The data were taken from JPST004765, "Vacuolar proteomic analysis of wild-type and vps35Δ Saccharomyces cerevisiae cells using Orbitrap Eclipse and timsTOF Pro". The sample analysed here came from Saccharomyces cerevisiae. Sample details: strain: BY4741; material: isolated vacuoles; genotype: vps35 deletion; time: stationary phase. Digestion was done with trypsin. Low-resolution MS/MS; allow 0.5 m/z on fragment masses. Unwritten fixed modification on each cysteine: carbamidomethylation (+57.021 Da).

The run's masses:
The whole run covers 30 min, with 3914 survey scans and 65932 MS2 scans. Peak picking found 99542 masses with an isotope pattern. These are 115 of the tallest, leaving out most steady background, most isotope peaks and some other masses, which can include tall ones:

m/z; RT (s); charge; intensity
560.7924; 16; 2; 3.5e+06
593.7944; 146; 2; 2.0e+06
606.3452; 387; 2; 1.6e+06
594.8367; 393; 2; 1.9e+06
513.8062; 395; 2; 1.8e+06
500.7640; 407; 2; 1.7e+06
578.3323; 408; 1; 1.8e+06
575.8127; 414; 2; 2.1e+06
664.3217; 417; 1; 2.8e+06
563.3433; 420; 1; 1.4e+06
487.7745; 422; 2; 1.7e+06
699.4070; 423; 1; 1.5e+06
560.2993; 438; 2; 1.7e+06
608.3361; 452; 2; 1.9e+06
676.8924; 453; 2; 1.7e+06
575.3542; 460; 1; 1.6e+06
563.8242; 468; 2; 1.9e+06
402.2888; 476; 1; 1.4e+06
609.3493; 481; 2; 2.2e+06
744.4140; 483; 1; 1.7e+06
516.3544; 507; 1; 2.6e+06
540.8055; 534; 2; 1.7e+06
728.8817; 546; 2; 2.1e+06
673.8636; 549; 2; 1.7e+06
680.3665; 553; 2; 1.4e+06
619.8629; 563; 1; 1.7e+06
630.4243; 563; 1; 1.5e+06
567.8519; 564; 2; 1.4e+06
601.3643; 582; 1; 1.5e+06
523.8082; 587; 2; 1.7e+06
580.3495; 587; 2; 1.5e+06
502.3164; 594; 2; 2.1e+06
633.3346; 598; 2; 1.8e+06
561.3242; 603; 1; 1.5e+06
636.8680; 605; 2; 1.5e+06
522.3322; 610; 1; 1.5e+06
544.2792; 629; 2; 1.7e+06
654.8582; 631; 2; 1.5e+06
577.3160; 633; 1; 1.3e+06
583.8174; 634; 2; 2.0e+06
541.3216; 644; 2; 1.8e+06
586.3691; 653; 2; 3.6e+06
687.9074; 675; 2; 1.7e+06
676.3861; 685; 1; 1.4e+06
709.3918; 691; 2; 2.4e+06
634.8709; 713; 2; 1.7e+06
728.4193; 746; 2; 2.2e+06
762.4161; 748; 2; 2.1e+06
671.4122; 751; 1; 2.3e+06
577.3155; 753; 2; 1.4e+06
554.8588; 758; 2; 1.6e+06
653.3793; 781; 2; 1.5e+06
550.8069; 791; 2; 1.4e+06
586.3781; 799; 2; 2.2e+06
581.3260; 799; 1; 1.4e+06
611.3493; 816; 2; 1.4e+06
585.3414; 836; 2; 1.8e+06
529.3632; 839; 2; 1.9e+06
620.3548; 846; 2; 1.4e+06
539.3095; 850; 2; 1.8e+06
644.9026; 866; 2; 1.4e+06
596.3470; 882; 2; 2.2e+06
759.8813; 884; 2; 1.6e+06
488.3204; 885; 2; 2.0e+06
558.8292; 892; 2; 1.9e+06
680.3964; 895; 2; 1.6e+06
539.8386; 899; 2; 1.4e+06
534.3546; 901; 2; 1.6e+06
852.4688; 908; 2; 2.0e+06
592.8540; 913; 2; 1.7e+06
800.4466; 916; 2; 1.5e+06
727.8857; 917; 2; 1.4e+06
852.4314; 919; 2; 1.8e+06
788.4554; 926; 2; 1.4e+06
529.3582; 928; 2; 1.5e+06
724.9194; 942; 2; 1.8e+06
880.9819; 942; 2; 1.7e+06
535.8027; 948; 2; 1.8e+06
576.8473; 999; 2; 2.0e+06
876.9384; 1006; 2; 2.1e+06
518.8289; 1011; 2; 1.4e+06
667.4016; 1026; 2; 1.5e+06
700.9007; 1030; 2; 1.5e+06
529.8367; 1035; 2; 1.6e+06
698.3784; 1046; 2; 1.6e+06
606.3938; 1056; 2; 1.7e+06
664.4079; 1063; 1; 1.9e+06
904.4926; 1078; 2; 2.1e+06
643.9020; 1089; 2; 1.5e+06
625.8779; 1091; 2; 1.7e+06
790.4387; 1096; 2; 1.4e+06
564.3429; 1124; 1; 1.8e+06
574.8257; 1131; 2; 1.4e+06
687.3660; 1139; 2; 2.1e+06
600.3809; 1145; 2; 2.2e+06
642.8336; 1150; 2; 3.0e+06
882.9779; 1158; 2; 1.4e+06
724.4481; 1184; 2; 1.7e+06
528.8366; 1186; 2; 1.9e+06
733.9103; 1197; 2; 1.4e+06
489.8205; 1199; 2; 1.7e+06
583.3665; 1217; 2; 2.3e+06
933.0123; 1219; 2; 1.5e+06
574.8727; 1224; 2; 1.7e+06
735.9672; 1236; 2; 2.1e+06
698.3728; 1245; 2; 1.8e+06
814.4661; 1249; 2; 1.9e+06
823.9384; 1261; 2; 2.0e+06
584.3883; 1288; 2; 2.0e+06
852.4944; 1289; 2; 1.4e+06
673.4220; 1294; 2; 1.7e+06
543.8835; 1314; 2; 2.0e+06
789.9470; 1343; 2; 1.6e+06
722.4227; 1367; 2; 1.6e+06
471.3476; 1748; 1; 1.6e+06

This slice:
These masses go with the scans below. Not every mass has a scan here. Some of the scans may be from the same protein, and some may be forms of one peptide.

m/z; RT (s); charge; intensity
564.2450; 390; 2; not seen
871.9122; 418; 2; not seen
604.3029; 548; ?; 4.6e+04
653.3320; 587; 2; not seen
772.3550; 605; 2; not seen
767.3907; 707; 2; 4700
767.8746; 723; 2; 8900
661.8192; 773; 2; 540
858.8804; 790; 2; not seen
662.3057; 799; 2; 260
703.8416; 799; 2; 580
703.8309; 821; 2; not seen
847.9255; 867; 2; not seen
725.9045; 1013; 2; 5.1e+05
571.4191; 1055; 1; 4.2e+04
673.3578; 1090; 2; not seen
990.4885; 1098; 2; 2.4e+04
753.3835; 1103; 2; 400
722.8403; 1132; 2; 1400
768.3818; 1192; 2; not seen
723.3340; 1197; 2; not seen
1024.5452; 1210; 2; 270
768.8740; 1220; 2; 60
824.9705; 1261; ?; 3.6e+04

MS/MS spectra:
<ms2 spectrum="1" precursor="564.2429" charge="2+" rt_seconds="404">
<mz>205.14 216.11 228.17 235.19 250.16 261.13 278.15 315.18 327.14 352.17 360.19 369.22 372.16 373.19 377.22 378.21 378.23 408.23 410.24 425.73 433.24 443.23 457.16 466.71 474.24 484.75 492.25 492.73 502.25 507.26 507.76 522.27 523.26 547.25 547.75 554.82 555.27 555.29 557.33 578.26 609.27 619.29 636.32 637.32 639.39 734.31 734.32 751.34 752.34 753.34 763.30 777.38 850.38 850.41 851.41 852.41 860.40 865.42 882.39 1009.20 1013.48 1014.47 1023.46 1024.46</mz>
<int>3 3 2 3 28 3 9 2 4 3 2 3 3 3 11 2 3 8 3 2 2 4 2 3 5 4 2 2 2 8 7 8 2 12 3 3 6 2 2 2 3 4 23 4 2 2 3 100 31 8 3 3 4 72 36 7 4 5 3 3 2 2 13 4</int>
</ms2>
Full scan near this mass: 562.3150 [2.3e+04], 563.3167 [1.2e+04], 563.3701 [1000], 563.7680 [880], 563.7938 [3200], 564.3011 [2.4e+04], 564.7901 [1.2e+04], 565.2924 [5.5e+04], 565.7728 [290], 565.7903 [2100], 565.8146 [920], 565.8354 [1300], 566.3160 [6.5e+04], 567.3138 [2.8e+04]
Fragment ions: y3+ +CTK = 408.23, y4+ +N = 522.27, y5+ +N = 636.32, y6+ +D = 751.34, y7+ +V = 850.41, y8+ +Y = 1013.48, b2+ +NY = 278.15, b3+ +V = 377.22, b4+ +D = 492.25, y5-NH3+ = 619.29, y6-NH3+ = 734.32, b2-NH3+ = 261.13, b3-NH3+ = 360.19, b4-H2O+ = 474.24, a2+ = 250.16, a5+ = 578.26, b3+ 13C = 378.21, y4+ 13C = 523.26, y5+ 13C = 637.32, y6+ 13C = 752.34, y7+ 13C = 851.41
Peptide: NYVDNNCTK [high, 99%]

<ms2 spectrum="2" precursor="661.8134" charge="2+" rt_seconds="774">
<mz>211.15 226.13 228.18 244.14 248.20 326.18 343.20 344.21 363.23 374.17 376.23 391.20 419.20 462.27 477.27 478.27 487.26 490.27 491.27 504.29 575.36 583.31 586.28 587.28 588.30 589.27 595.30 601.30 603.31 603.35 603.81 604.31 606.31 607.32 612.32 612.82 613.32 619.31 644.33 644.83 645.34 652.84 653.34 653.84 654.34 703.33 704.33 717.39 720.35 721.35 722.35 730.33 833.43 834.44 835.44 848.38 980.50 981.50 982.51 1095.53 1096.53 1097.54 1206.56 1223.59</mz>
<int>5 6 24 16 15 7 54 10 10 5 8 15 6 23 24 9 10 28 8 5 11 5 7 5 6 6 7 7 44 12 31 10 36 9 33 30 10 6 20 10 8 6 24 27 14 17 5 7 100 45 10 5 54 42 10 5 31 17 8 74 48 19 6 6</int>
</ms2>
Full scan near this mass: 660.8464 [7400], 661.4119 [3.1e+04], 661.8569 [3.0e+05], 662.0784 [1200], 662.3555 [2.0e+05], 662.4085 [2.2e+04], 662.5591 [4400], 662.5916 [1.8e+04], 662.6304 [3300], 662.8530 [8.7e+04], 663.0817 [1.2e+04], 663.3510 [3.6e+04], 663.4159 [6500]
Fragment ions: y2+ +TK = 248.20, y3+ +D = 363.23, y4+ +N = 477.27, y5+ +E = 606.31, y6+ +N = 720.35, y7+ +L = 833.43, y8+ +F = 980.50, y9+ +D = 1095.53, y10+ +Q = 1223.59, y10++ = 612.32, b2+ +VQ = 228.18, b3+ +D = 343.20, b4+ +F = 490.27, b5+ +L = 603.31, b6+ +N = 717.39, y5-H2O+ = 588.30, y6-NH3+ = 703.33, y10-NH3+ = 1206.56, b2-NH3+ = 211.15, b3-NH3+ = 326.18, b5-NH3+ = 586.28, a4+ = 462.27, a5+ = 575.36, precursor-H2O++ = 652.84, y4+ 13C = 478.27, b4+ 13C = 491.27, y5+ 13C = 607.32, y6-NH3+ 13C = 704.33, y6+ 13C = 721.35, y8+ 13C = 981.50, y9+ 13C = 1096.53
Peptide: VQDFLNENDTK [high, 99%]

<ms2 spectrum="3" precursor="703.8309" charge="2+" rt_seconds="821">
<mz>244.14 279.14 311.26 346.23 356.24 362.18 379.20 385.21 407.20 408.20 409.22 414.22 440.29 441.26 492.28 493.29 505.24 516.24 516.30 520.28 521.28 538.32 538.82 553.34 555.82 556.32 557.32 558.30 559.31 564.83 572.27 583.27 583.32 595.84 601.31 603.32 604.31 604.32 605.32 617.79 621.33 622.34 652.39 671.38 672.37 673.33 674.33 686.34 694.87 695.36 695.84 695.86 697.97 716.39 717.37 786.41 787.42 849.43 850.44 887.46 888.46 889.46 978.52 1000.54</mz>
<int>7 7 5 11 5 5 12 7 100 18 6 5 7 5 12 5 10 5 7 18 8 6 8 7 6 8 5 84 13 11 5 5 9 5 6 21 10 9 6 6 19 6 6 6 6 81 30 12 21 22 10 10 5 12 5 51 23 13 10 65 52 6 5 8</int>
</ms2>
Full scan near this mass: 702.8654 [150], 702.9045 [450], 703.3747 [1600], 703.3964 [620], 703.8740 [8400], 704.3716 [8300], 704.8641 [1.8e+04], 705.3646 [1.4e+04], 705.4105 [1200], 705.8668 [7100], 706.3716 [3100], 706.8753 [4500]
Fragment ions: y3+ +GNR = 346.23, y5+ +PN(deam) = 558.30, y6+ +D = 673.33, y7+ +I = 786.41, y8+ +T = 887.46, y9+ +L = 1000.54, y10++ +Q = 564.83, b2+ +YD = 279.14, b3+ +Q = 407.20, b4+ +L = 520.28, b5+ +T = 621.33, b7+ +ID = 849.43, b5-H2O+ = 603.32, b6-H2O+ = 716.39, a3+ = 379.20, a4+ = 492.28, precursor-H2O++ = 694.87, b3+ 13C = 408.20, b4+ 13C = 521.28, y5+ 13C = 559.31, y6+ 13C = 674.33, y7+ 13C = 787.42
Peptide: YDQLTIDPN(deam)GNR [fairly high, 90%] or YDQLTIDPNGN(deam)R [very low, 5%]

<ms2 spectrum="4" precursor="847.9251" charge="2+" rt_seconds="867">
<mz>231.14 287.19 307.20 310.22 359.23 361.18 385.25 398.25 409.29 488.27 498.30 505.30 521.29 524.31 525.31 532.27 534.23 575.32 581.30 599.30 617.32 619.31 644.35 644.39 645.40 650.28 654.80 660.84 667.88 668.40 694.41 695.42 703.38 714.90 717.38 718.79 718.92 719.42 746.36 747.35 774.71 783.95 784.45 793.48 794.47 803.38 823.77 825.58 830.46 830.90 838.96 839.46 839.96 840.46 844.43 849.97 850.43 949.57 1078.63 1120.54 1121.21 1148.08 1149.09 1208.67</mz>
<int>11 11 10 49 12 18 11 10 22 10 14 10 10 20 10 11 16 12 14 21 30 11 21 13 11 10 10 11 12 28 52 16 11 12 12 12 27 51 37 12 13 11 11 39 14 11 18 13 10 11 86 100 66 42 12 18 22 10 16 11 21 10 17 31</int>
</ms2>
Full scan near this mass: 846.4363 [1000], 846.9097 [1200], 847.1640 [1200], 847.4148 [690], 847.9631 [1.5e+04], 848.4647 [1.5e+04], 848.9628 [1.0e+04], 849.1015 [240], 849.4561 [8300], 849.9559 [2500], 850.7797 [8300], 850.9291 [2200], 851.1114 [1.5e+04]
Fragment ions: y2+ +YK = 310.22, y3+ +V = 409.29, y4+ +D = 524.31, y6+ +GL = 694.41, y7+ +V = 793.48, y9+ +GV = 949.57, y10+ +E = 1078.63, y12++ +KE = 668.40, y13++ +T = 718.92, b4+ = 488.27, b5+ +E = 617.32, b6+ +E = 746.36, b7+ +G = 803.38, b5-H2O+ = 599.30, a2+ = 231.14, precursor-H2O++ = 838.96, y6+ 13C = 695.42, b6+ 13C = 747.35, y7+ 13C = 794.47
Peptide: EETKEEGVVGLDVYK [high, 99%]

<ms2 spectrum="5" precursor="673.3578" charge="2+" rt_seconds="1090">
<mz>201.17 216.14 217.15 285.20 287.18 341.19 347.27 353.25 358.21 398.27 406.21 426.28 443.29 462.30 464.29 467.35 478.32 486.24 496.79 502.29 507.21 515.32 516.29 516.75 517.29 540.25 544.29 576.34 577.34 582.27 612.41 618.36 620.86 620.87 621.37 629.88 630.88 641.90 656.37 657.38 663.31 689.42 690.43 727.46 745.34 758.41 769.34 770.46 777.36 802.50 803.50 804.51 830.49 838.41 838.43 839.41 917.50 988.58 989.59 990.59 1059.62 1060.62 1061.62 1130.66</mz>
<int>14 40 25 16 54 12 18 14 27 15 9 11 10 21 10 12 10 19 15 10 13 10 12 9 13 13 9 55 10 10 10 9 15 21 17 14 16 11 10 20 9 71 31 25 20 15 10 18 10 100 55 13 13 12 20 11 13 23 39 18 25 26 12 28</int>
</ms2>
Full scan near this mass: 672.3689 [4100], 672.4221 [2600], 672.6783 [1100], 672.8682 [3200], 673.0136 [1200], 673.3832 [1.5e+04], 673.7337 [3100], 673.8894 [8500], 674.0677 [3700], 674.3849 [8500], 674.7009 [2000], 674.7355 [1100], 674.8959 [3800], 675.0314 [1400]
Fragment ions: y3+ +TVK = 347.27, y4+ +D = 462.30, y5+ +N = 576.34, y6+ +L = 689.42, y7+ +L = 802.50, y8+ +W = 988.58, y9+ +A = 1059.62, y10+ +A = 1130.66, y11++ +Q = 629.88, b2+ +SQ = 216.14, b3+ +A = 287.18, b4+ +A = 358.21, b5+ +W = 544.29, b6+ +L = 657.38, b7+ +L = 770.46, b4-NH3+ = 341.19, a5+ = 516.29, y5+ 13C = 577.34, y6+ 13C = 690.43, y7+ 13C = 803.50
Peptide: SQAAWLLNDTVK [high, 99%]

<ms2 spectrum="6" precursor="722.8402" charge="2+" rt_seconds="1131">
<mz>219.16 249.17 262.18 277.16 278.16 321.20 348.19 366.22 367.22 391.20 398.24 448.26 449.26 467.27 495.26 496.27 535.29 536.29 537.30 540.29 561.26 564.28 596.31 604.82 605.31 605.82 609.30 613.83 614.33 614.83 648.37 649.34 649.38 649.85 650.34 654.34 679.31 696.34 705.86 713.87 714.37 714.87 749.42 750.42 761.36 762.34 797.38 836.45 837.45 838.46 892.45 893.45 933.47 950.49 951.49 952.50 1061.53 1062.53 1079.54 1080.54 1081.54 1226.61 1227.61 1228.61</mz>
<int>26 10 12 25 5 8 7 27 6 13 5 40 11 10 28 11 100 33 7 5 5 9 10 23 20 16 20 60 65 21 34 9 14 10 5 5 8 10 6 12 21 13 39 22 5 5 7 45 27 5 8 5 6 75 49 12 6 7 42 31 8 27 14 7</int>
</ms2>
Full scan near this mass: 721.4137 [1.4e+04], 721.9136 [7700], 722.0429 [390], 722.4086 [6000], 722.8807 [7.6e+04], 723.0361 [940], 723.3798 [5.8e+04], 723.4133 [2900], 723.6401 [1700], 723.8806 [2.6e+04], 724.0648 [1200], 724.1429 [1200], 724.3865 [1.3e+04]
Fragment ions: y2+ +DK = 262.18, y3+ +W = 448.26, y4+ +S = 535.29, y5+ +I = 648.37, y6+ +T = 749.42, y7+ +S = 836.45, y8+ +N = 950.49, y9+ +E = 1079.54, y9++ = 540.29, y10+ +F = 1226.61, y10++ = 613.83, b2+ +FA = 219.16, b3+ +F = 366.22, b4+ +E = 495.26, b5+ +N = 609.30, b6+ +S = 696.34, b7+ +T = 797.38, y8-NH3+ = 933.47, y9-H2O+ = 1061.53, y9-NH3+ = 1062.53, y10-H2O++ = 604.82, b3-H2O+ = 348.19, b6-NH3+ = 679.31, b8-H2O+ = 892.45, a4+ = 467.27, precursor-H2O++ = 713.87, b3+ 13C = 367.22, y3+ 13C = 449.26, b4+ 13C = 496.27, y4+ 13C = 536.29, y6+ 13C = 750.42, y7+ 13C = 837.45, y8+ 13C = 951.49, y9+ 13C = 1080.54, y10+ 13C = 1227.61
Peptide: FAFENSTISWDK [high, 99%]

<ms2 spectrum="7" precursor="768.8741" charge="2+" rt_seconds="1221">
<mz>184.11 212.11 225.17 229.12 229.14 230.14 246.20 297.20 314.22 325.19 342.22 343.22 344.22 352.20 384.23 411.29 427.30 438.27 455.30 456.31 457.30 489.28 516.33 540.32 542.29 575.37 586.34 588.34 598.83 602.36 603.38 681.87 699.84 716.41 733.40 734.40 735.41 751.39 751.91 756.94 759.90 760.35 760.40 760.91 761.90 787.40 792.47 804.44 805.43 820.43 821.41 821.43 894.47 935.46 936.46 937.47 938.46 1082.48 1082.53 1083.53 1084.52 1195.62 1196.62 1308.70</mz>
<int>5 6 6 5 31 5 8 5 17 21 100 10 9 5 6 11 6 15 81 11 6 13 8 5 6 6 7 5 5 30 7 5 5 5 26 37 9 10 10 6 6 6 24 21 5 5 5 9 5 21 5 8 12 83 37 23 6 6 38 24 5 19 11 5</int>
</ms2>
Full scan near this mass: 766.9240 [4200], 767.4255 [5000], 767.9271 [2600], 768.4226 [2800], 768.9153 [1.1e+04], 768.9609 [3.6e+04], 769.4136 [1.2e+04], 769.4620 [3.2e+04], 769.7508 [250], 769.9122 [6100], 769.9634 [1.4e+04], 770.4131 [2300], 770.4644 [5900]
Fragment ions: y2+ +AR = 246.20, y4+ +NE = 489.28, y6+ +PF = 733.40, y7+ +S = 820.43, y8+ +N(deam) = 935.46, y9+ +F = 1082.53, y10+ +L = 1195.62, y11+ +I = 1308.70, b2+ +NN = 229.14, b3+ +I = 342.22, b4+ +L = 455.30, b5+ +F = 602.36, b7+ +N(deam)S = 804.44, y6-NH3+ = 716.41, b2-NH3+ = 212.11, b3-NH3+ = 325.19, b4-NH3+ = 438.27, b7-NH3+ = 787.40, a3+ = 314.22, a4+ = 427.30, precursor-H2O++ = 759.90, b4+ 13C = 456.31, b5+ 13C = 603.38, b7+ 13C = 805.43, y7+ 13C = 821.41, y8+ 13C = 936.46, y9+ 13C = 1083.53, y10+ 13C = 1196.62
Peptide: NNILFN(deam)SPFNEAR [fairly high, 90%]

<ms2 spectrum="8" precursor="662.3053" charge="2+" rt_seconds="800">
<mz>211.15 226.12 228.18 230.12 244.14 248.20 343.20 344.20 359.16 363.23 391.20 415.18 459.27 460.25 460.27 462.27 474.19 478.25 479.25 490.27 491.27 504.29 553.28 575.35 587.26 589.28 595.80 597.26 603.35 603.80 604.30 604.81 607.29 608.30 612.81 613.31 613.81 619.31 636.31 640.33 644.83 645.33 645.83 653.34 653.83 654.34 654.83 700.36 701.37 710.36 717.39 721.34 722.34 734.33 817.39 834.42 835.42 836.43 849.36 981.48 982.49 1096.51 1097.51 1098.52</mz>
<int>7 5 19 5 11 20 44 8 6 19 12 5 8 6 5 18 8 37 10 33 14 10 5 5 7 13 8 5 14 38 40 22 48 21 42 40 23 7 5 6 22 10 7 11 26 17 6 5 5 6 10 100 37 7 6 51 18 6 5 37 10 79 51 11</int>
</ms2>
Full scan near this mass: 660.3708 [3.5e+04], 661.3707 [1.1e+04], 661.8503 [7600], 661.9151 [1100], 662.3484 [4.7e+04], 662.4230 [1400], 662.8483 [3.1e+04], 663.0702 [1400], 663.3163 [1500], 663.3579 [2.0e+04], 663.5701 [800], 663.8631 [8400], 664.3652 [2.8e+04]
Compared with scan 2, this peptide measures about 0.98 Da heavier. The peaks in common include that scan's b2+, b3+, b4+, b5+, b6+, y2+, y3+ and y10++.
Fragment ions: y2+ +TK = 248.20, y3+ +D = 363.23, y4+ +N(deam) = 478.25, y5+ +E = 607.29, y6+ +N = 721.34, y7+ +L = 834.42, y8+ +F = 981.48, y9+ +D = 1096.51, y10++ +Q = 612.81, b2+ +VQ = 228.18, b3+ +D = 343.20, b4+ +F = 490.27, b5+ +L = 603.35, b6+ +N = 717.39, y2-H2O+ = 230.12, y5-H2O+ = 589.28, y7-NH3+ = 817.39, b2-NH3+ = 211.15, b6-NH3+ = 700.36, a4+ = 462.27, a5+ = 575.35, precursor-H2O++ = 653.34, y4+ 13C = 479.25, y5+ 13C = 608.30, y6+ 13C = 722.34, y7+ 13C = 835.42, y8+ 13C = 982.49, y9+ 13C = 1097.51
Peptide: VQDFLNEN(deam)DTK [high, 98%]

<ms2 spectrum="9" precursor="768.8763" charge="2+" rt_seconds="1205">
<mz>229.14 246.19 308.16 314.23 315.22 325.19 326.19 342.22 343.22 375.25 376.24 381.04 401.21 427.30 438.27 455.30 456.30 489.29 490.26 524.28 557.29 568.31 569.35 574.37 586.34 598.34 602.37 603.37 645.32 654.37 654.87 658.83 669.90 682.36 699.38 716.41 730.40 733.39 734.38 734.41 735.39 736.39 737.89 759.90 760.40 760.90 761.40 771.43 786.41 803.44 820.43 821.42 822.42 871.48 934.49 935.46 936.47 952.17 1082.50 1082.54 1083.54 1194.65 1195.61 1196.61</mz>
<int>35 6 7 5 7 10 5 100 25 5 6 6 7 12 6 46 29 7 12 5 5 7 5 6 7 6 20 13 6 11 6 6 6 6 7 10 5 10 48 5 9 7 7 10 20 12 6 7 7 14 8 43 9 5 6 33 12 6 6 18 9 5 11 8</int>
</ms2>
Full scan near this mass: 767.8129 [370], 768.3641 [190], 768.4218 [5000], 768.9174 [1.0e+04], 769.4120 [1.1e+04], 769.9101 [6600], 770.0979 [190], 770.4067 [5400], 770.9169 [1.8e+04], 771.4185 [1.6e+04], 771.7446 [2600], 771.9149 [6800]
Same precursor as scan 7 and at about the same time. A modification may sit on another residue here, which would move the fragments between the two sites. Recurring here: that scan's b2+, b3+, b4+, b5+, y2+, y8+, y9+ and y10+.
Fragment ions: y2+ +AR = 246.19, y3+ +E = 375.25, y4+ +N(deam) = 490.26, y6+ +PF = 734.38, y7+ +S = 821.42, y8+ +N = 935.46, y9+ +F = 1082.54, y10+ +L = 1195.61, y10++ = 598.34, y11++ +I = 654.87, b2+ +NN = 229.14, b3+ +I = 342.22, b4+ +L = 455.30, b5+ +F = 602.37, b6+ +N = 716.41, b7+ +S = 803.44, b3-NH3+ = 325.19, b4-NH3+ = 438.27, b6-NH3+ = 699.38, b7-NH3+ = 786.41, a3+ = 314.23, a4+ = 427.30, a5+ = 574.37, precursor-H2O++ = 759.90, y7+ 13C = 822.42, y8+ 13C = 936.47, y9+ 13C = 1083.54, y10+ 13C = 1196.61
Peptide: NNILFNSPFN(deam)EAR [fairly high, 95%]

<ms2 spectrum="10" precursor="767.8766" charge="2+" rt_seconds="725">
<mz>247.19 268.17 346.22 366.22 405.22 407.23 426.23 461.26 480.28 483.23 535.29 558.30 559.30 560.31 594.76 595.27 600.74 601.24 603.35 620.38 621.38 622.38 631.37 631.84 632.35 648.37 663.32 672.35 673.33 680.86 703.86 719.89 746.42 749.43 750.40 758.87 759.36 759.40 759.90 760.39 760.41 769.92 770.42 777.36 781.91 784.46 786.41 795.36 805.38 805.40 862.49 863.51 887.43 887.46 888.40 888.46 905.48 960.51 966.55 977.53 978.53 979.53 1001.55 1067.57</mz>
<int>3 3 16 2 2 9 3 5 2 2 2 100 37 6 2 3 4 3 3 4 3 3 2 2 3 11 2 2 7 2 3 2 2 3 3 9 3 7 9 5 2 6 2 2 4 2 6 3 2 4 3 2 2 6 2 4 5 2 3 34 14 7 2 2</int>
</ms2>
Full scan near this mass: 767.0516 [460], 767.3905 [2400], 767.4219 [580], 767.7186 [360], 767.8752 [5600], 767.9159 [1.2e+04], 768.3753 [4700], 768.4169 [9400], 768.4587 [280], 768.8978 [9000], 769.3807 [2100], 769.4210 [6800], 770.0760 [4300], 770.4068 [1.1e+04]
Compared with scan 3, the neutral mass is about 128.09 Da heavier. Shared peaks include that scan's y3+, y5+, y6+, y7+ and y8+. Shifted by that mass: that scan's b2+ to 407.23 (b3+ here), b3+ to 535.29 (b4+ here), b4+ to 648.37 (b5+ here), b5+ to 749.43 (b6+ here), b7+ to 977.53 (b8+ here).
Fragment ions: y3+ +GNR = 346.22, y4+ +N(deam) = 461.26, y5+ +P = 558.30, y6+ +D = 673.33, y7+ +I = 786.41, y8+ +T = 887.46, b3+ +KYD = 407.23, b4+ +Q = 535.29, b5+ +L = 648.37, b6+ +T = 749.43, b7+ +I = 862.49, b8+ +D = 977.53, b5-NH3+ = 631.37, b8-NH3+ = 960.51, a5+ = 620.38, precursor-H2O++ = 758.87, y5+ 13C = 559.30, b7+ 13C = 863.51, y8+ 13C = 888.40, b8+ 13C = 978.53
Peptide: KYDQLTIDPN(deam)GNR [high, 98%]

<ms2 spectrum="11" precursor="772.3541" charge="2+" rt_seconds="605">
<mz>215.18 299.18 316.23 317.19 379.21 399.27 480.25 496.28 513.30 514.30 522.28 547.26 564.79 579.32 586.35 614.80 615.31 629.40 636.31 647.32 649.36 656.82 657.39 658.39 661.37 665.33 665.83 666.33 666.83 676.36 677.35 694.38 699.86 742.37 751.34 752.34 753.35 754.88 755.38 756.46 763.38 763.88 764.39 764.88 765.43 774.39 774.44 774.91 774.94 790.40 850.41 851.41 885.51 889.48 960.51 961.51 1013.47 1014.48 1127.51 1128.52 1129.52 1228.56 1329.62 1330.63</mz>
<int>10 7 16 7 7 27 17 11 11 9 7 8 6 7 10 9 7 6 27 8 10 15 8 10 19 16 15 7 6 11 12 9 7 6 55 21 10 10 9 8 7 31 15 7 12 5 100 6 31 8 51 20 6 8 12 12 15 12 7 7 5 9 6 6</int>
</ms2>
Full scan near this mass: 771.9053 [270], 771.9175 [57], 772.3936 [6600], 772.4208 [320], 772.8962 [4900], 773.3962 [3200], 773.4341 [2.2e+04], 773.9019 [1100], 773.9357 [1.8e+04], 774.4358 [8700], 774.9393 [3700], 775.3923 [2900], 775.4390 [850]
Compared with scan 1, this peptide measures about 416.22 Da heavier. The peaks in common include that scan's y4+, y5+, y6+, y7+ and y8+. Shifted by that mass: scan 1's b2+ to 694.38 (b6+ here).
Fragment ions: y4+ = 522.28, y5+ +N = 636.31, y6+ +D = 751.34, y7+ +V = 850.41, y8+ +Y = 1013.47, y9+ +N = 1127.51, y10+ +T = 1228.56, y10++ = 614.80, y11+ +T = 1329.62, y11++ = 665.33, b2+ +TI = 215.18, b3+ +T = 316.23, b6+ +TNY = 694.38, b3-NH3+ = 299.18, b4-H2O+ = 399.27, b5-H2O+ = 513.30, b6-H2O+ = 676.36, b6-NH3+ = 677.35, precursor-H2O++ = 763.38, y6+ 13C = 752.34, y7+ 13C = 851.41, y8+ 13C = 1014.48, y11+ 13C = 1330.63
Peptide: TITTNYVDNNCTK [high, 99%]

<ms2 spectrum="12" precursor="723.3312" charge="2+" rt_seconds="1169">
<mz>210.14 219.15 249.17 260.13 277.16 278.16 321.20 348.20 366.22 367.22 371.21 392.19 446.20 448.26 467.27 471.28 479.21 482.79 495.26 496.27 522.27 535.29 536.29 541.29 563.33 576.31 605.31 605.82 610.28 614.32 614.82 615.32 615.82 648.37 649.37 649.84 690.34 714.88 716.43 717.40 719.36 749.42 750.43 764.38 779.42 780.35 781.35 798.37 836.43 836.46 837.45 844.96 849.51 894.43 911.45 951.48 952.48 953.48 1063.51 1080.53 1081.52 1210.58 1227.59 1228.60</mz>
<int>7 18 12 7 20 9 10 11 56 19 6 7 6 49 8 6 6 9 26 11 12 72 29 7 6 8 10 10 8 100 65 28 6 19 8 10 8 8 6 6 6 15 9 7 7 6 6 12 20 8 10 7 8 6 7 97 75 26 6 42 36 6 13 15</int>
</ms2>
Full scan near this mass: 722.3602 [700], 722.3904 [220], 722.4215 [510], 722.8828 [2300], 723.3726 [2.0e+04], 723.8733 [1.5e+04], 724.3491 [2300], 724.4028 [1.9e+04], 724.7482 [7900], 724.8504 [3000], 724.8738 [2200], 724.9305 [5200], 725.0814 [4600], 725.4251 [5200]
Compared with scan 6, this peptide measures about 0.98 Da heavier. The peaks in common include scan 6's b3+, b4+, y3+, y4+, y5+, y6+, y7+ and y10++.
Fragment ions: y3+ +WDK = 448.26, y4+ +S = 535.29, y5+ +I = 648.37, y6+ +T = 749.42, y7+ +S = 836.43, y8+ +N(deam) = 951.48, y9+ +E = 1080.53, y10+ +F = 1227.59, y10++ = 614.32, y11++ +A = 649.84, b2+ +FA = 219.15, b3+ +F = 366.22, b4+ +E = 495.26, b5+ +N(deam) = 610.28, b7+ +ST = 798.37, b8+ +I = 911.45, y9-NH3+ = 1063.51, y10-NH3+ = 1210.58, y10-H2O++ = 605.31, b3-H2O+ = 348.20, b8-NH3+ = 894.43, a4+ = 467.27, b3+ 13C = 367.22, b4+ 13C = 496.27, y4+ 13C = 536.29, y5+ 13C = 649.37, y6+ 13C = 750.43, y8+ 13C = 952.48, y9+ 13C = 1081.52
Peptide: FAFEN(deam)STISWDK [high, 99%]

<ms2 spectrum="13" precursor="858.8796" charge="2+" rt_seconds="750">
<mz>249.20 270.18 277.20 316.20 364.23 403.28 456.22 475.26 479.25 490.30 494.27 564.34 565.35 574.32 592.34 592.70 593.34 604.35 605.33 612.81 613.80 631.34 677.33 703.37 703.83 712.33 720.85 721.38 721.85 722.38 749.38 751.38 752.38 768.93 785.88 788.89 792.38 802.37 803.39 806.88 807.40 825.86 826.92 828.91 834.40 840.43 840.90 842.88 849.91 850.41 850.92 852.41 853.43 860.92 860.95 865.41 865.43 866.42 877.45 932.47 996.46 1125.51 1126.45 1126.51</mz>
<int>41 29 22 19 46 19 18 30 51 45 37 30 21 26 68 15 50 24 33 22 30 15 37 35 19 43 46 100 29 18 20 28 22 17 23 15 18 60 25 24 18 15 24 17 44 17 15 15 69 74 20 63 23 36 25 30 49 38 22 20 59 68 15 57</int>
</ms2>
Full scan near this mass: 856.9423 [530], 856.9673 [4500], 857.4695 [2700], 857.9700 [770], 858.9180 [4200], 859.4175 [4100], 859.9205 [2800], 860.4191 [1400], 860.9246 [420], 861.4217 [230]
Fragment ions: y3+ +VER = 403.28, y4+ +S = 490.30, y5+ +N = 604.35, y6+ +M(ox) = 751.38, y7+ +N = 865.43, y8+ +M = 996.46, y9+ +E = 1125.51, y10++ +V = 612.81, y11++ +E = 677.33, y12++ +S = 720.85, y13++ +Y = 802.37, b2+ +LY = 277.20, b3+ +S = 364.23, b5+ +EV = 592.34, b6+ +E = 721.38, b7+ +M = 852.41, b4-H2O+ = 475.26, b5-H2O+ = 574.32, b6-H2O+ = 703.37, b7-H2O+ = 834.40, a2+ = 249.20, a5+ = 564.34, precursor-H2O++ = 849.91, b7+ 13C = 853.43, y9+ 13C = 1126.45
Peptide: LYSEVEMNM(ox)NSVER [high, 99%]

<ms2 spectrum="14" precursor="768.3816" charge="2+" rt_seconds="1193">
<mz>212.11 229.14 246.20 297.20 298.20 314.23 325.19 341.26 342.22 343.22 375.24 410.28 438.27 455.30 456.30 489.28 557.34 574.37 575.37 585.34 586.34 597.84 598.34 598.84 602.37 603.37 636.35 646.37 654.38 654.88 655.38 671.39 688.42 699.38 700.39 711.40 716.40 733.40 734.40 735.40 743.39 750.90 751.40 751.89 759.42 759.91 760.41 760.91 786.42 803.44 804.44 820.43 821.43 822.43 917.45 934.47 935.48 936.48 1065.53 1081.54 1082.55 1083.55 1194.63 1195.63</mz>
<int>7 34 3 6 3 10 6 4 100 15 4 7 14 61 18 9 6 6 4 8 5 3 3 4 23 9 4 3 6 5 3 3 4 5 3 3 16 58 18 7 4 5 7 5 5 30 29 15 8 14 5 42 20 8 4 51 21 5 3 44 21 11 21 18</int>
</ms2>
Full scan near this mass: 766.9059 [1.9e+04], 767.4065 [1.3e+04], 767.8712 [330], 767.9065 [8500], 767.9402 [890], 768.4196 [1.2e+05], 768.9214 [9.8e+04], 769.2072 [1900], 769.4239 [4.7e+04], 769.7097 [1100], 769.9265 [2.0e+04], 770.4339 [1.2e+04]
Compared with scan 7, the neutral mass is about 0.98 Da lighter. Recurring here: that scan's b2+, b3+, b4+, b5+, y2+, y4+, y6+ and y7+.
Fragment ions: y2+ +AR = 246.20, y3+ +E = 375.24, y4+ +N = 489.28, y5+ +F = 636.35, y6+ +P = 733.40, y7+ +S = 820.43, y8+ +N = 934.47, y9+ +F = 1081.54, y10+ +L = 1194.63, y10++ = 597.84, y11++ +I = 654.38, y12++ +N = 711.40, b2+ +NN = 229.14, b3+ +I = 342.22, b4+ +L = 455.30, b5+ +F = 602.37, b6+ +N = 716.40, b7+ +S = 803.44, y8-NH3+ = 917.45, b2-NH3+ = 212.11, b3-NH3+ = 325.19, b4-NH3+ = 438.27, b5-NH3+ = 585.34, b6-NH3+ = 699.38, b7-NH3+ = 786.42, a3+ = 314.23, a5+ = 574.37, a6+ = 688.42, precursor-H2O++ = 759.42, b4+ 13C = 456.30, b5+ 13C = 603.37, y6+ 13C = 734.40, b7+ 13C = 804.44, y7+ 13C = 821.43, y8+ 13C = 935.48, y9+ 13C = 1082.55, y10+ 13C = 1195.63
Peptide: NNILFNSPFNEAR [high, 99%]

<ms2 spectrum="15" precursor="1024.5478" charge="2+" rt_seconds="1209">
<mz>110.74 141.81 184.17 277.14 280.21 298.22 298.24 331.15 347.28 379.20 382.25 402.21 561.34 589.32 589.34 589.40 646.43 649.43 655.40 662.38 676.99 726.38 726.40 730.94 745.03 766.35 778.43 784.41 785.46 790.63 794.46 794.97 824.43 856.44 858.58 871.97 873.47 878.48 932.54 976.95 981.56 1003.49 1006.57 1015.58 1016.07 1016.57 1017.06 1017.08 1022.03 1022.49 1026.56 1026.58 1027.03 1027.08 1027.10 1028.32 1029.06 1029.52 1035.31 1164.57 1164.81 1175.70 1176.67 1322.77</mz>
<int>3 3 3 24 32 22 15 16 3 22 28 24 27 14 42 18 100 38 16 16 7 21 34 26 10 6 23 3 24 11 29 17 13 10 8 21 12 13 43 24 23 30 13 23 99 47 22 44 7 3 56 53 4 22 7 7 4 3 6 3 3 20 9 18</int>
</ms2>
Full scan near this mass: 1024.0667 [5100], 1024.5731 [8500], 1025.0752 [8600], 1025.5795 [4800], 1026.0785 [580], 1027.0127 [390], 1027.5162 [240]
Fragment ions: y6+ = 646.43, y8+ +LV = 858.58, y11+ +SET = 1175.70, y12+ +F = 1322.77, y14++ +QH = 794.46, b3+ +SPI = 298.22, b6+ +YQH = 726.40, b7+ +F = 873.47, y14-H2O++ = 785.46, b3-H2O+ = 280.21, b7-NH3+ = 856.44, a5+ = 561.34, b5+ or y5+ = 589.32, y16++ or a8+ = 932.54, precursor-H2O++ = 1015.58, y11+ 13C = 1176.67
Peptide: SPIYQHFSETLVGVTTIR [high, 98%]

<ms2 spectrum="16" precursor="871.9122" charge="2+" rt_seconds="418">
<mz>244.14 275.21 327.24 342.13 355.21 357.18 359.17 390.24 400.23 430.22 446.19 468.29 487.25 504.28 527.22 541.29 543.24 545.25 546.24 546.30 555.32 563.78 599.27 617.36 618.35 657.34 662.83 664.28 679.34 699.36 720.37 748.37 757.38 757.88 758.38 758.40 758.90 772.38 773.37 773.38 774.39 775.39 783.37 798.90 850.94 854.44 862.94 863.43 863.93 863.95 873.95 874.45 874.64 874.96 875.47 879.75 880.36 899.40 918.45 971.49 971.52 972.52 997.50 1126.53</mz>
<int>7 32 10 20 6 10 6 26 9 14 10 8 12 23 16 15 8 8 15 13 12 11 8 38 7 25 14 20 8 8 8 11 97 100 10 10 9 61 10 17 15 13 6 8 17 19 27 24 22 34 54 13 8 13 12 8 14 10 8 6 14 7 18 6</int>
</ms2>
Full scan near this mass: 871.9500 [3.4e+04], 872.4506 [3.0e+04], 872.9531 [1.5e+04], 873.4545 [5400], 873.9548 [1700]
Fragment ions: y2+ +QK = 275.21, y3+ +D = 390.24, y4+ +N = 504.28, y5+ +I = 617.36, y7+ +QE = 874.45, y8+ +P = 971.52, y13++ = 757.38, b3+ +TKP = 327.24, b6+ +SNE = 657.34, b7+ +D = 772.38, b9+ +PQ = 997.50, b10+ +E = 1126.53, b14++ = 798.90, y4-NH3+ = 487.25, precursor-H2O++ = 862.94, y5+ 13C = 618.35, b7+ 13C = 773.37, y8+ 13C = 972.52
Peptide: TKPSNEDPQEINDQK [high, 99%]

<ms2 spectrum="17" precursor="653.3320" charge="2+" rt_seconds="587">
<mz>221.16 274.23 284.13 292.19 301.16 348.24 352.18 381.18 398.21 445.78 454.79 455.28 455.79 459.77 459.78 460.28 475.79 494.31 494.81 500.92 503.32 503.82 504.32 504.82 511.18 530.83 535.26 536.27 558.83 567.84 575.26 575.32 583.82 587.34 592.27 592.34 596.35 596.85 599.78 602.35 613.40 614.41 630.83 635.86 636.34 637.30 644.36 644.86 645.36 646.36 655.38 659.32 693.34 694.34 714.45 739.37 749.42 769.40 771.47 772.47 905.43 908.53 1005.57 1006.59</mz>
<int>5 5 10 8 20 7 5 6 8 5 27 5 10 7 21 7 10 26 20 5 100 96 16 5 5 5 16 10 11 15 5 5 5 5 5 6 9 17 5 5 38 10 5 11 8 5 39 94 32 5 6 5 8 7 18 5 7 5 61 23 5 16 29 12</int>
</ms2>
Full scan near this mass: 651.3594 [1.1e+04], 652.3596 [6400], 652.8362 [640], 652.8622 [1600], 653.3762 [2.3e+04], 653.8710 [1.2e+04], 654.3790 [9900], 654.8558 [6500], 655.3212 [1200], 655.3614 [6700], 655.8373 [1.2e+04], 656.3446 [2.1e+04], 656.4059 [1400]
Fragment ions: y2+ +VR = 274.23, y5+ +PEI = 613.40, y6+ +T = 714.45, y7+ +G = 771.47, y8+ +H = 908.53, y8++ = 454.79, y9+ +P = 1005.57, y9++ = 503.32, y10++ +E = 567.84, b3+ +NGE = 301.16, b4+ +P = 398.21, b5+ +H = 535.26, b6+ +G = 592.34, b7+ +T = 693.34, y9-H2O++ = 494.31, y10-H2O++ = 558.83, b3-NH3+ = 284.13, b4-NH3+ = 381.18, b6-NH3+ = 575.26, y5-NH3+ or y11++ = 596.35, precursor-H2O++ = 644.36, y5+ 13C = 614.41, y7+ 13C = 772.47, y9+ 13C = 1006.59
Peptide: NGEPHGTPEIVR [high, 99%]

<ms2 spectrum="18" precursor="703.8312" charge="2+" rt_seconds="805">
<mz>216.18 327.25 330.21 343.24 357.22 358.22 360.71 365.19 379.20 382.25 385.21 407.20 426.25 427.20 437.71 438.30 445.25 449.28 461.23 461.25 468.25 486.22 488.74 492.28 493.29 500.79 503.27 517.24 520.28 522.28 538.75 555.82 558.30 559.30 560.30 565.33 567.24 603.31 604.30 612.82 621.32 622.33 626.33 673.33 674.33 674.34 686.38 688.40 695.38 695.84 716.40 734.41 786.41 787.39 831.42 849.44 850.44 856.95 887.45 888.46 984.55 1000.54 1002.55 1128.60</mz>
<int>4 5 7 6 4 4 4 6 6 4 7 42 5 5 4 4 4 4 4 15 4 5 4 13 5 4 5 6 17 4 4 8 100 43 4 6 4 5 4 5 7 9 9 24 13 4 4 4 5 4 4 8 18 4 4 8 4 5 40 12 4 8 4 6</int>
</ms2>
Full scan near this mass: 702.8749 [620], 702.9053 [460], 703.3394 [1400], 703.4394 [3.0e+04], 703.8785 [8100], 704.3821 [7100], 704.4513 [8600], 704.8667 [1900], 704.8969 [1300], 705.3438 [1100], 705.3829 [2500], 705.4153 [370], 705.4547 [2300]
Same precursor as scan 3 and at about the same time. The peaks in common include scan 3's b4+, b5+, b7+, y5+, y6+, y7+, y8+ and y9+.
Fragment ions: y4+ = 461.25, y5+ +P = 558.30, y6+ +D = 673.33, y7+ +I = 786.41, y8+ +T = 887.45, y9+ +L = 1000.54, y9++ = 500.79, y10+ +Q = 1128.60, y11++ +D = 622.33, b3+ +YDQ = 407.20, b4+ +L = 520.28, b5+ +T = 621.32, b6+ +I = 734.41, b7+ +D = 849.44, y10-H2O++ = 555.82, b4-NH3+ = 503.27, b5-H2O+ = 603.31, b6-H2O+ = 716.40, b7-H2O+ = 831.42, a3+ = 379.20, a4+ = 492.28, y5+ 13C = 559.30, y6+ 13C = 674.33, y7+ 13C = 787.39, b7+ 13C = 850.44, y8+ 13C = 888.46
Peptide: YDQLTIDPN(deam)GNR [medium, 70%] or YDQLTIDPNGN(deam)R [very low, 25%]

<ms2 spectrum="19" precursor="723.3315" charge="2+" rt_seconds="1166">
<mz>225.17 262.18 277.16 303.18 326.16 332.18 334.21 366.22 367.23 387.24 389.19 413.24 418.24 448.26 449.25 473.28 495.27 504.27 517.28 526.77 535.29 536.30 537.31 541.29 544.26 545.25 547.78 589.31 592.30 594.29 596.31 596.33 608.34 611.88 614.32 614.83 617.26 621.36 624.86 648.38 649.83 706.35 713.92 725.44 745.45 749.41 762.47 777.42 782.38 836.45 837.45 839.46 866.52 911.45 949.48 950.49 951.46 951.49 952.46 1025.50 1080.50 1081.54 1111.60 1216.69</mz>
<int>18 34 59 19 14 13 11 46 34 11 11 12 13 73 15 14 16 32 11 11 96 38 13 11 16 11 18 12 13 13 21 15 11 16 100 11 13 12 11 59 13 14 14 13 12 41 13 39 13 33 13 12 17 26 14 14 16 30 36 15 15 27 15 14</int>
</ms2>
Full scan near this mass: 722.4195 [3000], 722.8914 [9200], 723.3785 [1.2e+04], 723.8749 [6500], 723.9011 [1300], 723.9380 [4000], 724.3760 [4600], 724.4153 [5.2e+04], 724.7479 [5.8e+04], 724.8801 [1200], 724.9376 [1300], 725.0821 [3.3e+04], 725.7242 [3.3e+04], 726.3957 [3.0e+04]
The same precursor as scan 12 and at about the same time. Shared peaks include that scan's y4+, y5+, y6+, y7+, y8+, y9+, y10++ and y11++.
Fragment ions: y2+ +DK = 262.18, y3+ +W = 448.26, y4+ +S = 535.29, y5+ +I = 648.38, y6+ +T = 749.41, y7+ +S = 836.45, y8+ +N(deam) = 951.49, y9+ +E = 1080.50, y10++ +F = 614.32, y11++ +A = 649.83, b3+ +FAF = 366.22, b4+ +E = 495.27, b8+ = 911.45, y4-H2O+ = 517.28, b5-H2O+ = 592.30, y3+ 13C = 449.25, y4+ 13C = 536.30, y7+ 13C = 837.45
Peptide: FAFEN(deam)STISWDK [fairly high, 95%]

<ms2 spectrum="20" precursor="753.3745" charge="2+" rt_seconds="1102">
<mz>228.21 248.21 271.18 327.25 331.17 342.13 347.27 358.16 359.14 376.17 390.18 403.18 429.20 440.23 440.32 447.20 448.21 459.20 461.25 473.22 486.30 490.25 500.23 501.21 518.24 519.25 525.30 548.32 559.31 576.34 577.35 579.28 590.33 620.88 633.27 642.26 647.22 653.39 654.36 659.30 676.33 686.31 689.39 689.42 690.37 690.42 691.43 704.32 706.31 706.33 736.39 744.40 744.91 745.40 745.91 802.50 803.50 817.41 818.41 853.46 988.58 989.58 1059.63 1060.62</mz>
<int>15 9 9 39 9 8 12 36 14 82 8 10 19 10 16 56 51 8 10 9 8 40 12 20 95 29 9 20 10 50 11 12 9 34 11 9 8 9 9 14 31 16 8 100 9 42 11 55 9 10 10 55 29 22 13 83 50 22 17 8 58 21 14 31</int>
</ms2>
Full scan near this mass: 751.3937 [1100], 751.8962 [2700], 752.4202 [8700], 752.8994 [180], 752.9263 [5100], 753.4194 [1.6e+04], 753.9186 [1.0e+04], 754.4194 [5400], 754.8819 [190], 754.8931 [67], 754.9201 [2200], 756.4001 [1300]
Against scan 5, this peptide measures about 160.03 Da heavier. Recurring here: scan 5's y3+, y5+, y6+, y7+, y8+ and y9+. Shifted by that mass: that scan's b2+ to 376.17 (b3+ here), b3+ to 447.20 (b4+ here), b4+ to 518.24 (b5+ here), b5+ to 704.32 (b6+ here), b6+ to 817.41 (b7+ here).
Fragment ions: y3+ +TVK = 347.27, y5+ +ND = 576.34, y6+ +L = 689.42, y7+ +L = 802.50, y8+ +W = 988.58, y9+ +A = 1059.63, b2+ +CS = 248.21, b3+ +Q = 376.17, b4+ +A = 447.20, b5+ +A = 518.24, b6+ +W = 704.32, b7+ +L = 817.41, y2-H2O+ = 228.21, y5-NH3+ = 559.31, b3-H2O+ = 358.16, b4-H2O+ = 429.20, b5-H2O+ = 500.23, b5-NH3+ = 501.21, b6-H2O+ = 686.31, a5+ = 490.25, precursor-H2O++ = 744.40, b5+ 13C = 519.25, y5+ 13C = 577.35, y6+ 13C = 690.37, y7+ 13C = 803.50, y8+ 13C = 989.58
Peptide: CSQAAWLLNDTVK [high, 99%]

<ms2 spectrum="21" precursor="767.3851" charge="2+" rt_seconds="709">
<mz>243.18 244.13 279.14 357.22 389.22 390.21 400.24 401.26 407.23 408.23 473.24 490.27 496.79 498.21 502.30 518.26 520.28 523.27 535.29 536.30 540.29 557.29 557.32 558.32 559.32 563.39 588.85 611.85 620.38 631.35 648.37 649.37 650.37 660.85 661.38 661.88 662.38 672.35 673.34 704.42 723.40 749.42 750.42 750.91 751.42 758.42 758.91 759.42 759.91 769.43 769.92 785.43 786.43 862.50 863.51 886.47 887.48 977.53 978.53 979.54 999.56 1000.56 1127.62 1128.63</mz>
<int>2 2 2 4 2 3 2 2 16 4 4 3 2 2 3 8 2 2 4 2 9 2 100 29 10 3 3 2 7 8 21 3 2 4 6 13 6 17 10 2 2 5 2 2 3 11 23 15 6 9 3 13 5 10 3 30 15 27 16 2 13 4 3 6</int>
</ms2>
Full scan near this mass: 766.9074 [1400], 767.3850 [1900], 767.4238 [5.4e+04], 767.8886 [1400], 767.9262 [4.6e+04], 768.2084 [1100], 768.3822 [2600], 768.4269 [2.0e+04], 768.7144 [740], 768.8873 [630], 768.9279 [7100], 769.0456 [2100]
Relative to scan 10, the neutral mass is about 0.98 Da lighter. Recurring here: that scan's b3+, b4+, b5+, b6+, b7+ and b8+.
Fragment ions: y5+ = 557.32, y6+ +D = 672.35, y7+ +I = 785.43, y8+ +T = 886.47, y9+ +L = 999.56, y10+ +Q = 1127.62, b3+ +KYD = 407.23, b4+ +Q = 535.29, b5+ +L = 648.37, b6+ +T = 749.42, b7+ +I = 862.50, b8+ +D = 977.53, y5-NH3+ = 540.29, b3-H2O+ = 389.22, b3-NH3+ = 390.21, b4-NH3+ = 518.26, b5-NH3+ = 631.35, a5+ = 620.38, precursor-H2O++ = 758.42, b3+ 13C = 408.23, y5+ 13C = 558.32, b5+ 13C = 649.37, y6+ 13C = 673.34, b6+ 13C = 750.42, y7+ 13C = 786.43, b7+ 13C = 863.51, y8+ 13C = 887.48, b8+ 13C = 978.53, y9+ 13C = 1000.56
Peptide: KYDQLTIDPNGNR [high, 99%]

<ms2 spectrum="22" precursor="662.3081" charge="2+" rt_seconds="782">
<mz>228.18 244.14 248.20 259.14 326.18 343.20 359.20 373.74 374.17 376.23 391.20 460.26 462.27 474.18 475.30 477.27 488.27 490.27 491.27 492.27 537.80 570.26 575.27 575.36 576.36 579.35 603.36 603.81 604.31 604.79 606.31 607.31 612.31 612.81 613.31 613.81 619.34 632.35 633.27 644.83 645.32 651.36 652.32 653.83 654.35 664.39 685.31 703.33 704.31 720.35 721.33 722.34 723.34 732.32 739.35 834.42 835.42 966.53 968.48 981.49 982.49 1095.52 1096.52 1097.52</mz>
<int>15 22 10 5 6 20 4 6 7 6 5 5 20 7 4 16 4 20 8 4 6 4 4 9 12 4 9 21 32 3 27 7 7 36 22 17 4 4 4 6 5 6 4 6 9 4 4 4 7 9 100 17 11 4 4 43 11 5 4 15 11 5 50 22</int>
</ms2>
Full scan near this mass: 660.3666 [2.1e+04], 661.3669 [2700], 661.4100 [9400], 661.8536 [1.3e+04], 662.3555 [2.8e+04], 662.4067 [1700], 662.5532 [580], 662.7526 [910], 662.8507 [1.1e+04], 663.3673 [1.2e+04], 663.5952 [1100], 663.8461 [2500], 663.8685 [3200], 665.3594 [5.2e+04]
The same precursor as scan 8 and at about the same time. A modification may sit on another residue here, which would move the fragments between the two sites. Shared peaks include scan 8's b4+, b5+, y2+, y6+, y7+, y8+, y9+ and y10++.
Fragment ions: y2+ +TK = 248.20, y4+ +ND = 477.27, y5+ +E = 606.31, y6+ +N(deam) = 721.33, y7+ +L = 834.42, y8+ +F = 981.49, y9+ +D = 1096.52, y10++ +Q = 612.81, b2+ +VQ = 228.18, b3+ +D = 343.20, b4+ +F = 490.27, b5+ +L = 603.36, y4-NH3+ = 460.26, y6-H2O+ = 703.33, y6-NH3+ = 704.31, y10-H2O++ = 603.81, b3-NH3+ = 326.18, a4+ = 462.27, a5+ = 575.36, y5+ 13C = 607.31, y6+ 13C = 722.34, y7+ 13C = 835.42, y8+ 13C = 982.49, y9+ 13C = 1097.52
Peptide: VQDFLN(deam)ENDTK [fairly high, 85%] or VQDFLNEN(deam)DTK [very low, 10%]

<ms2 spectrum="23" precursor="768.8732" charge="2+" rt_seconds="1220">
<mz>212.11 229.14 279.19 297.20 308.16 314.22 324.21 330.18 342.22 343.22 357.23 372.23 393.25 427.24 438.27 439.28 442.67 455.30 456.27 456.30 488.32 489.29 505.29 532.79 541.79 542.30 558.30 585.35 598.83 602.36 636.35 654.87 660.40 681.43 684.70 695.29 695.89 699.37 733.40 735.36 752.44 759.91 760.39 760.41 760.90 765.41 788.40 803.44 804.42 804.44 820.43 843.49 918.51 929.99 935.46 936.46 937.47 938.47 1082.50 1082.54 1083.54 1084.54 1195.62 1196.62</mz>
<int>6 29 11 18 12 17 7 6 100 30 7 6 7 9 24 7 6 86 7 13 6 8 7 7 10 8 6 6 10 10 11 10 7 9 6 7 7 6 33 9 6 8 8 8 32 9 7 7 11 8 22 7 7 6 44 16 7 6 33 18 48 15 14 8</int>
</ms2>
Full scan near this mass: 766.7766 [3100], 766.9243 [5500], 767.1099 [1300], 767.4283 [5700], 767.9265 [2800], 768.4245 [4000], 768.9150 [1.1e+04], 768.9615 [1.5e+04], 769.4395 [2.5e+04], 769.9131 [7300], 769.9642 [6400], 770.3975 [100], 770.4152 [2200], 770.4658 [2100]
The same precursor as scan 7 and at about the same time. The peaks in common include that scan's b5+, b7+, y4+, y6+, y7+, y8+, y9+ and y10+.
Fragment ions: y4+ = 489.29, y5+ +F = 636.35, y6+ +P = 733.40, y7+ +S = 820.43, y8+ +N(deam) = 935.46, y9+ +F = 1082.50, y9++ = 541.79, y10+ +L = 1195.62, y11++ +I = 654.87, b2+ +NN = 229.14, b3+ +I = 342.22, b4+ +L = 455.30, b5+ +F = 602.36, b7+ +N(deam)S = 804.42, y3-H2O+ = 357.23, y7-NH3+ = 803.44, y8-NH3+ = 918.51, y9-H2O++ = 532.79, b2-NH3+ = 212.11, b3-H2O+ = 324.21, b4-NH3+ = 438.27, b5-NH3+ = 585.35, b6-H2O+ = 699.37, a3+ = 314.22, a4+ = 427.24, precursor-H2O++ = 759.91, b4-NH3+ 13C = 439.28, b4+ 13C = 456.27, y8+ 13C = 936.46, y10+ 13C = 1196.62
Peptide: NNILFN(deam)SPFNEAR [high, 99%]

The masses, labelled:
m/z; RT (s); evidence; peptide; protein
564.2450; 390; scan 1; NYVDNNCTK; YBT1
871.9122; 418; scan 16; TKPSNEDPQEINDQK; YBT1
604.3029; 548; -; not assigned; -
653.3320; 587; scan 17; NGEPHGTPEIVR; YBT1
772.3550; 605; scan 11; TITTNYVDNNCTK; YBT1
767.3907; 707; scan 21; KYDQLTIDPNGNR; YBT1
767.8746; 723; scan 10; KYDQLTIDPN(deam)GNR; YBT1
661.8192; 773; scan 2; VQDFLNENDTK; YBT1
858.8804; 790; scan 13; LYSEVEMNM(ox)NSVER; YBT1
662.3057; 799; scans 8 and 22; VQDFLNEN(deam)DTK; YBT1
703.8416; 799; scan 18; YDQLTIDPN(deam)GNR (site uncertain); YBT1
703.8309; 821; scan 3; YDQLTIDPN(deam)GNR (site uncertain); YBT1
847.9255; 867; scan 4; EETKEEGVVGLDVYK; YBT1
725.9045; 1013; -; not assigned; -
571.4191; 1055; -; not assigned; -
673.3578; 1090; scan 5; SQAAWLLNDTVK; YBT1
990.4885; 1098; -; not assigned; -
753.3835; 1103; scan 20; CSQAAWLLNDTVK; YBT1
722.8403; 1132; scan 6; FAFENSTISWDK; YBT1
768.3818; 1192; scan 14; NNILFNSPFNEAR; YBT1
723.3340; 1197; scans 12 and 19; FAFEN(deam)STISWDK; YBT1
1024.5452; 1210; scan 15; SPIYQHFSETLVGVTTIR; YBT1
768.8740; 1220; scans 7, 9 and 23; NNILFN(deam)SPFNEAR; YBT1
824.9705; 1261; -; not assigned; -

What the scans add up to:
- Scans 1, 2, 3, 4, 5, 6, 7, 8, 9, 10, 11, 12, 13, 14, 15, 16, 17, 18, 19, 20, 21, 22 and 23: 14 peptides of ATP-dependent bile acid permease (YBT1, P32386). These scans cover residues 88-100, 119-130, 447-461, 670-705, 778-803, 1000-1014, 1238-1255 and 1339-1352 of its 1661 residues.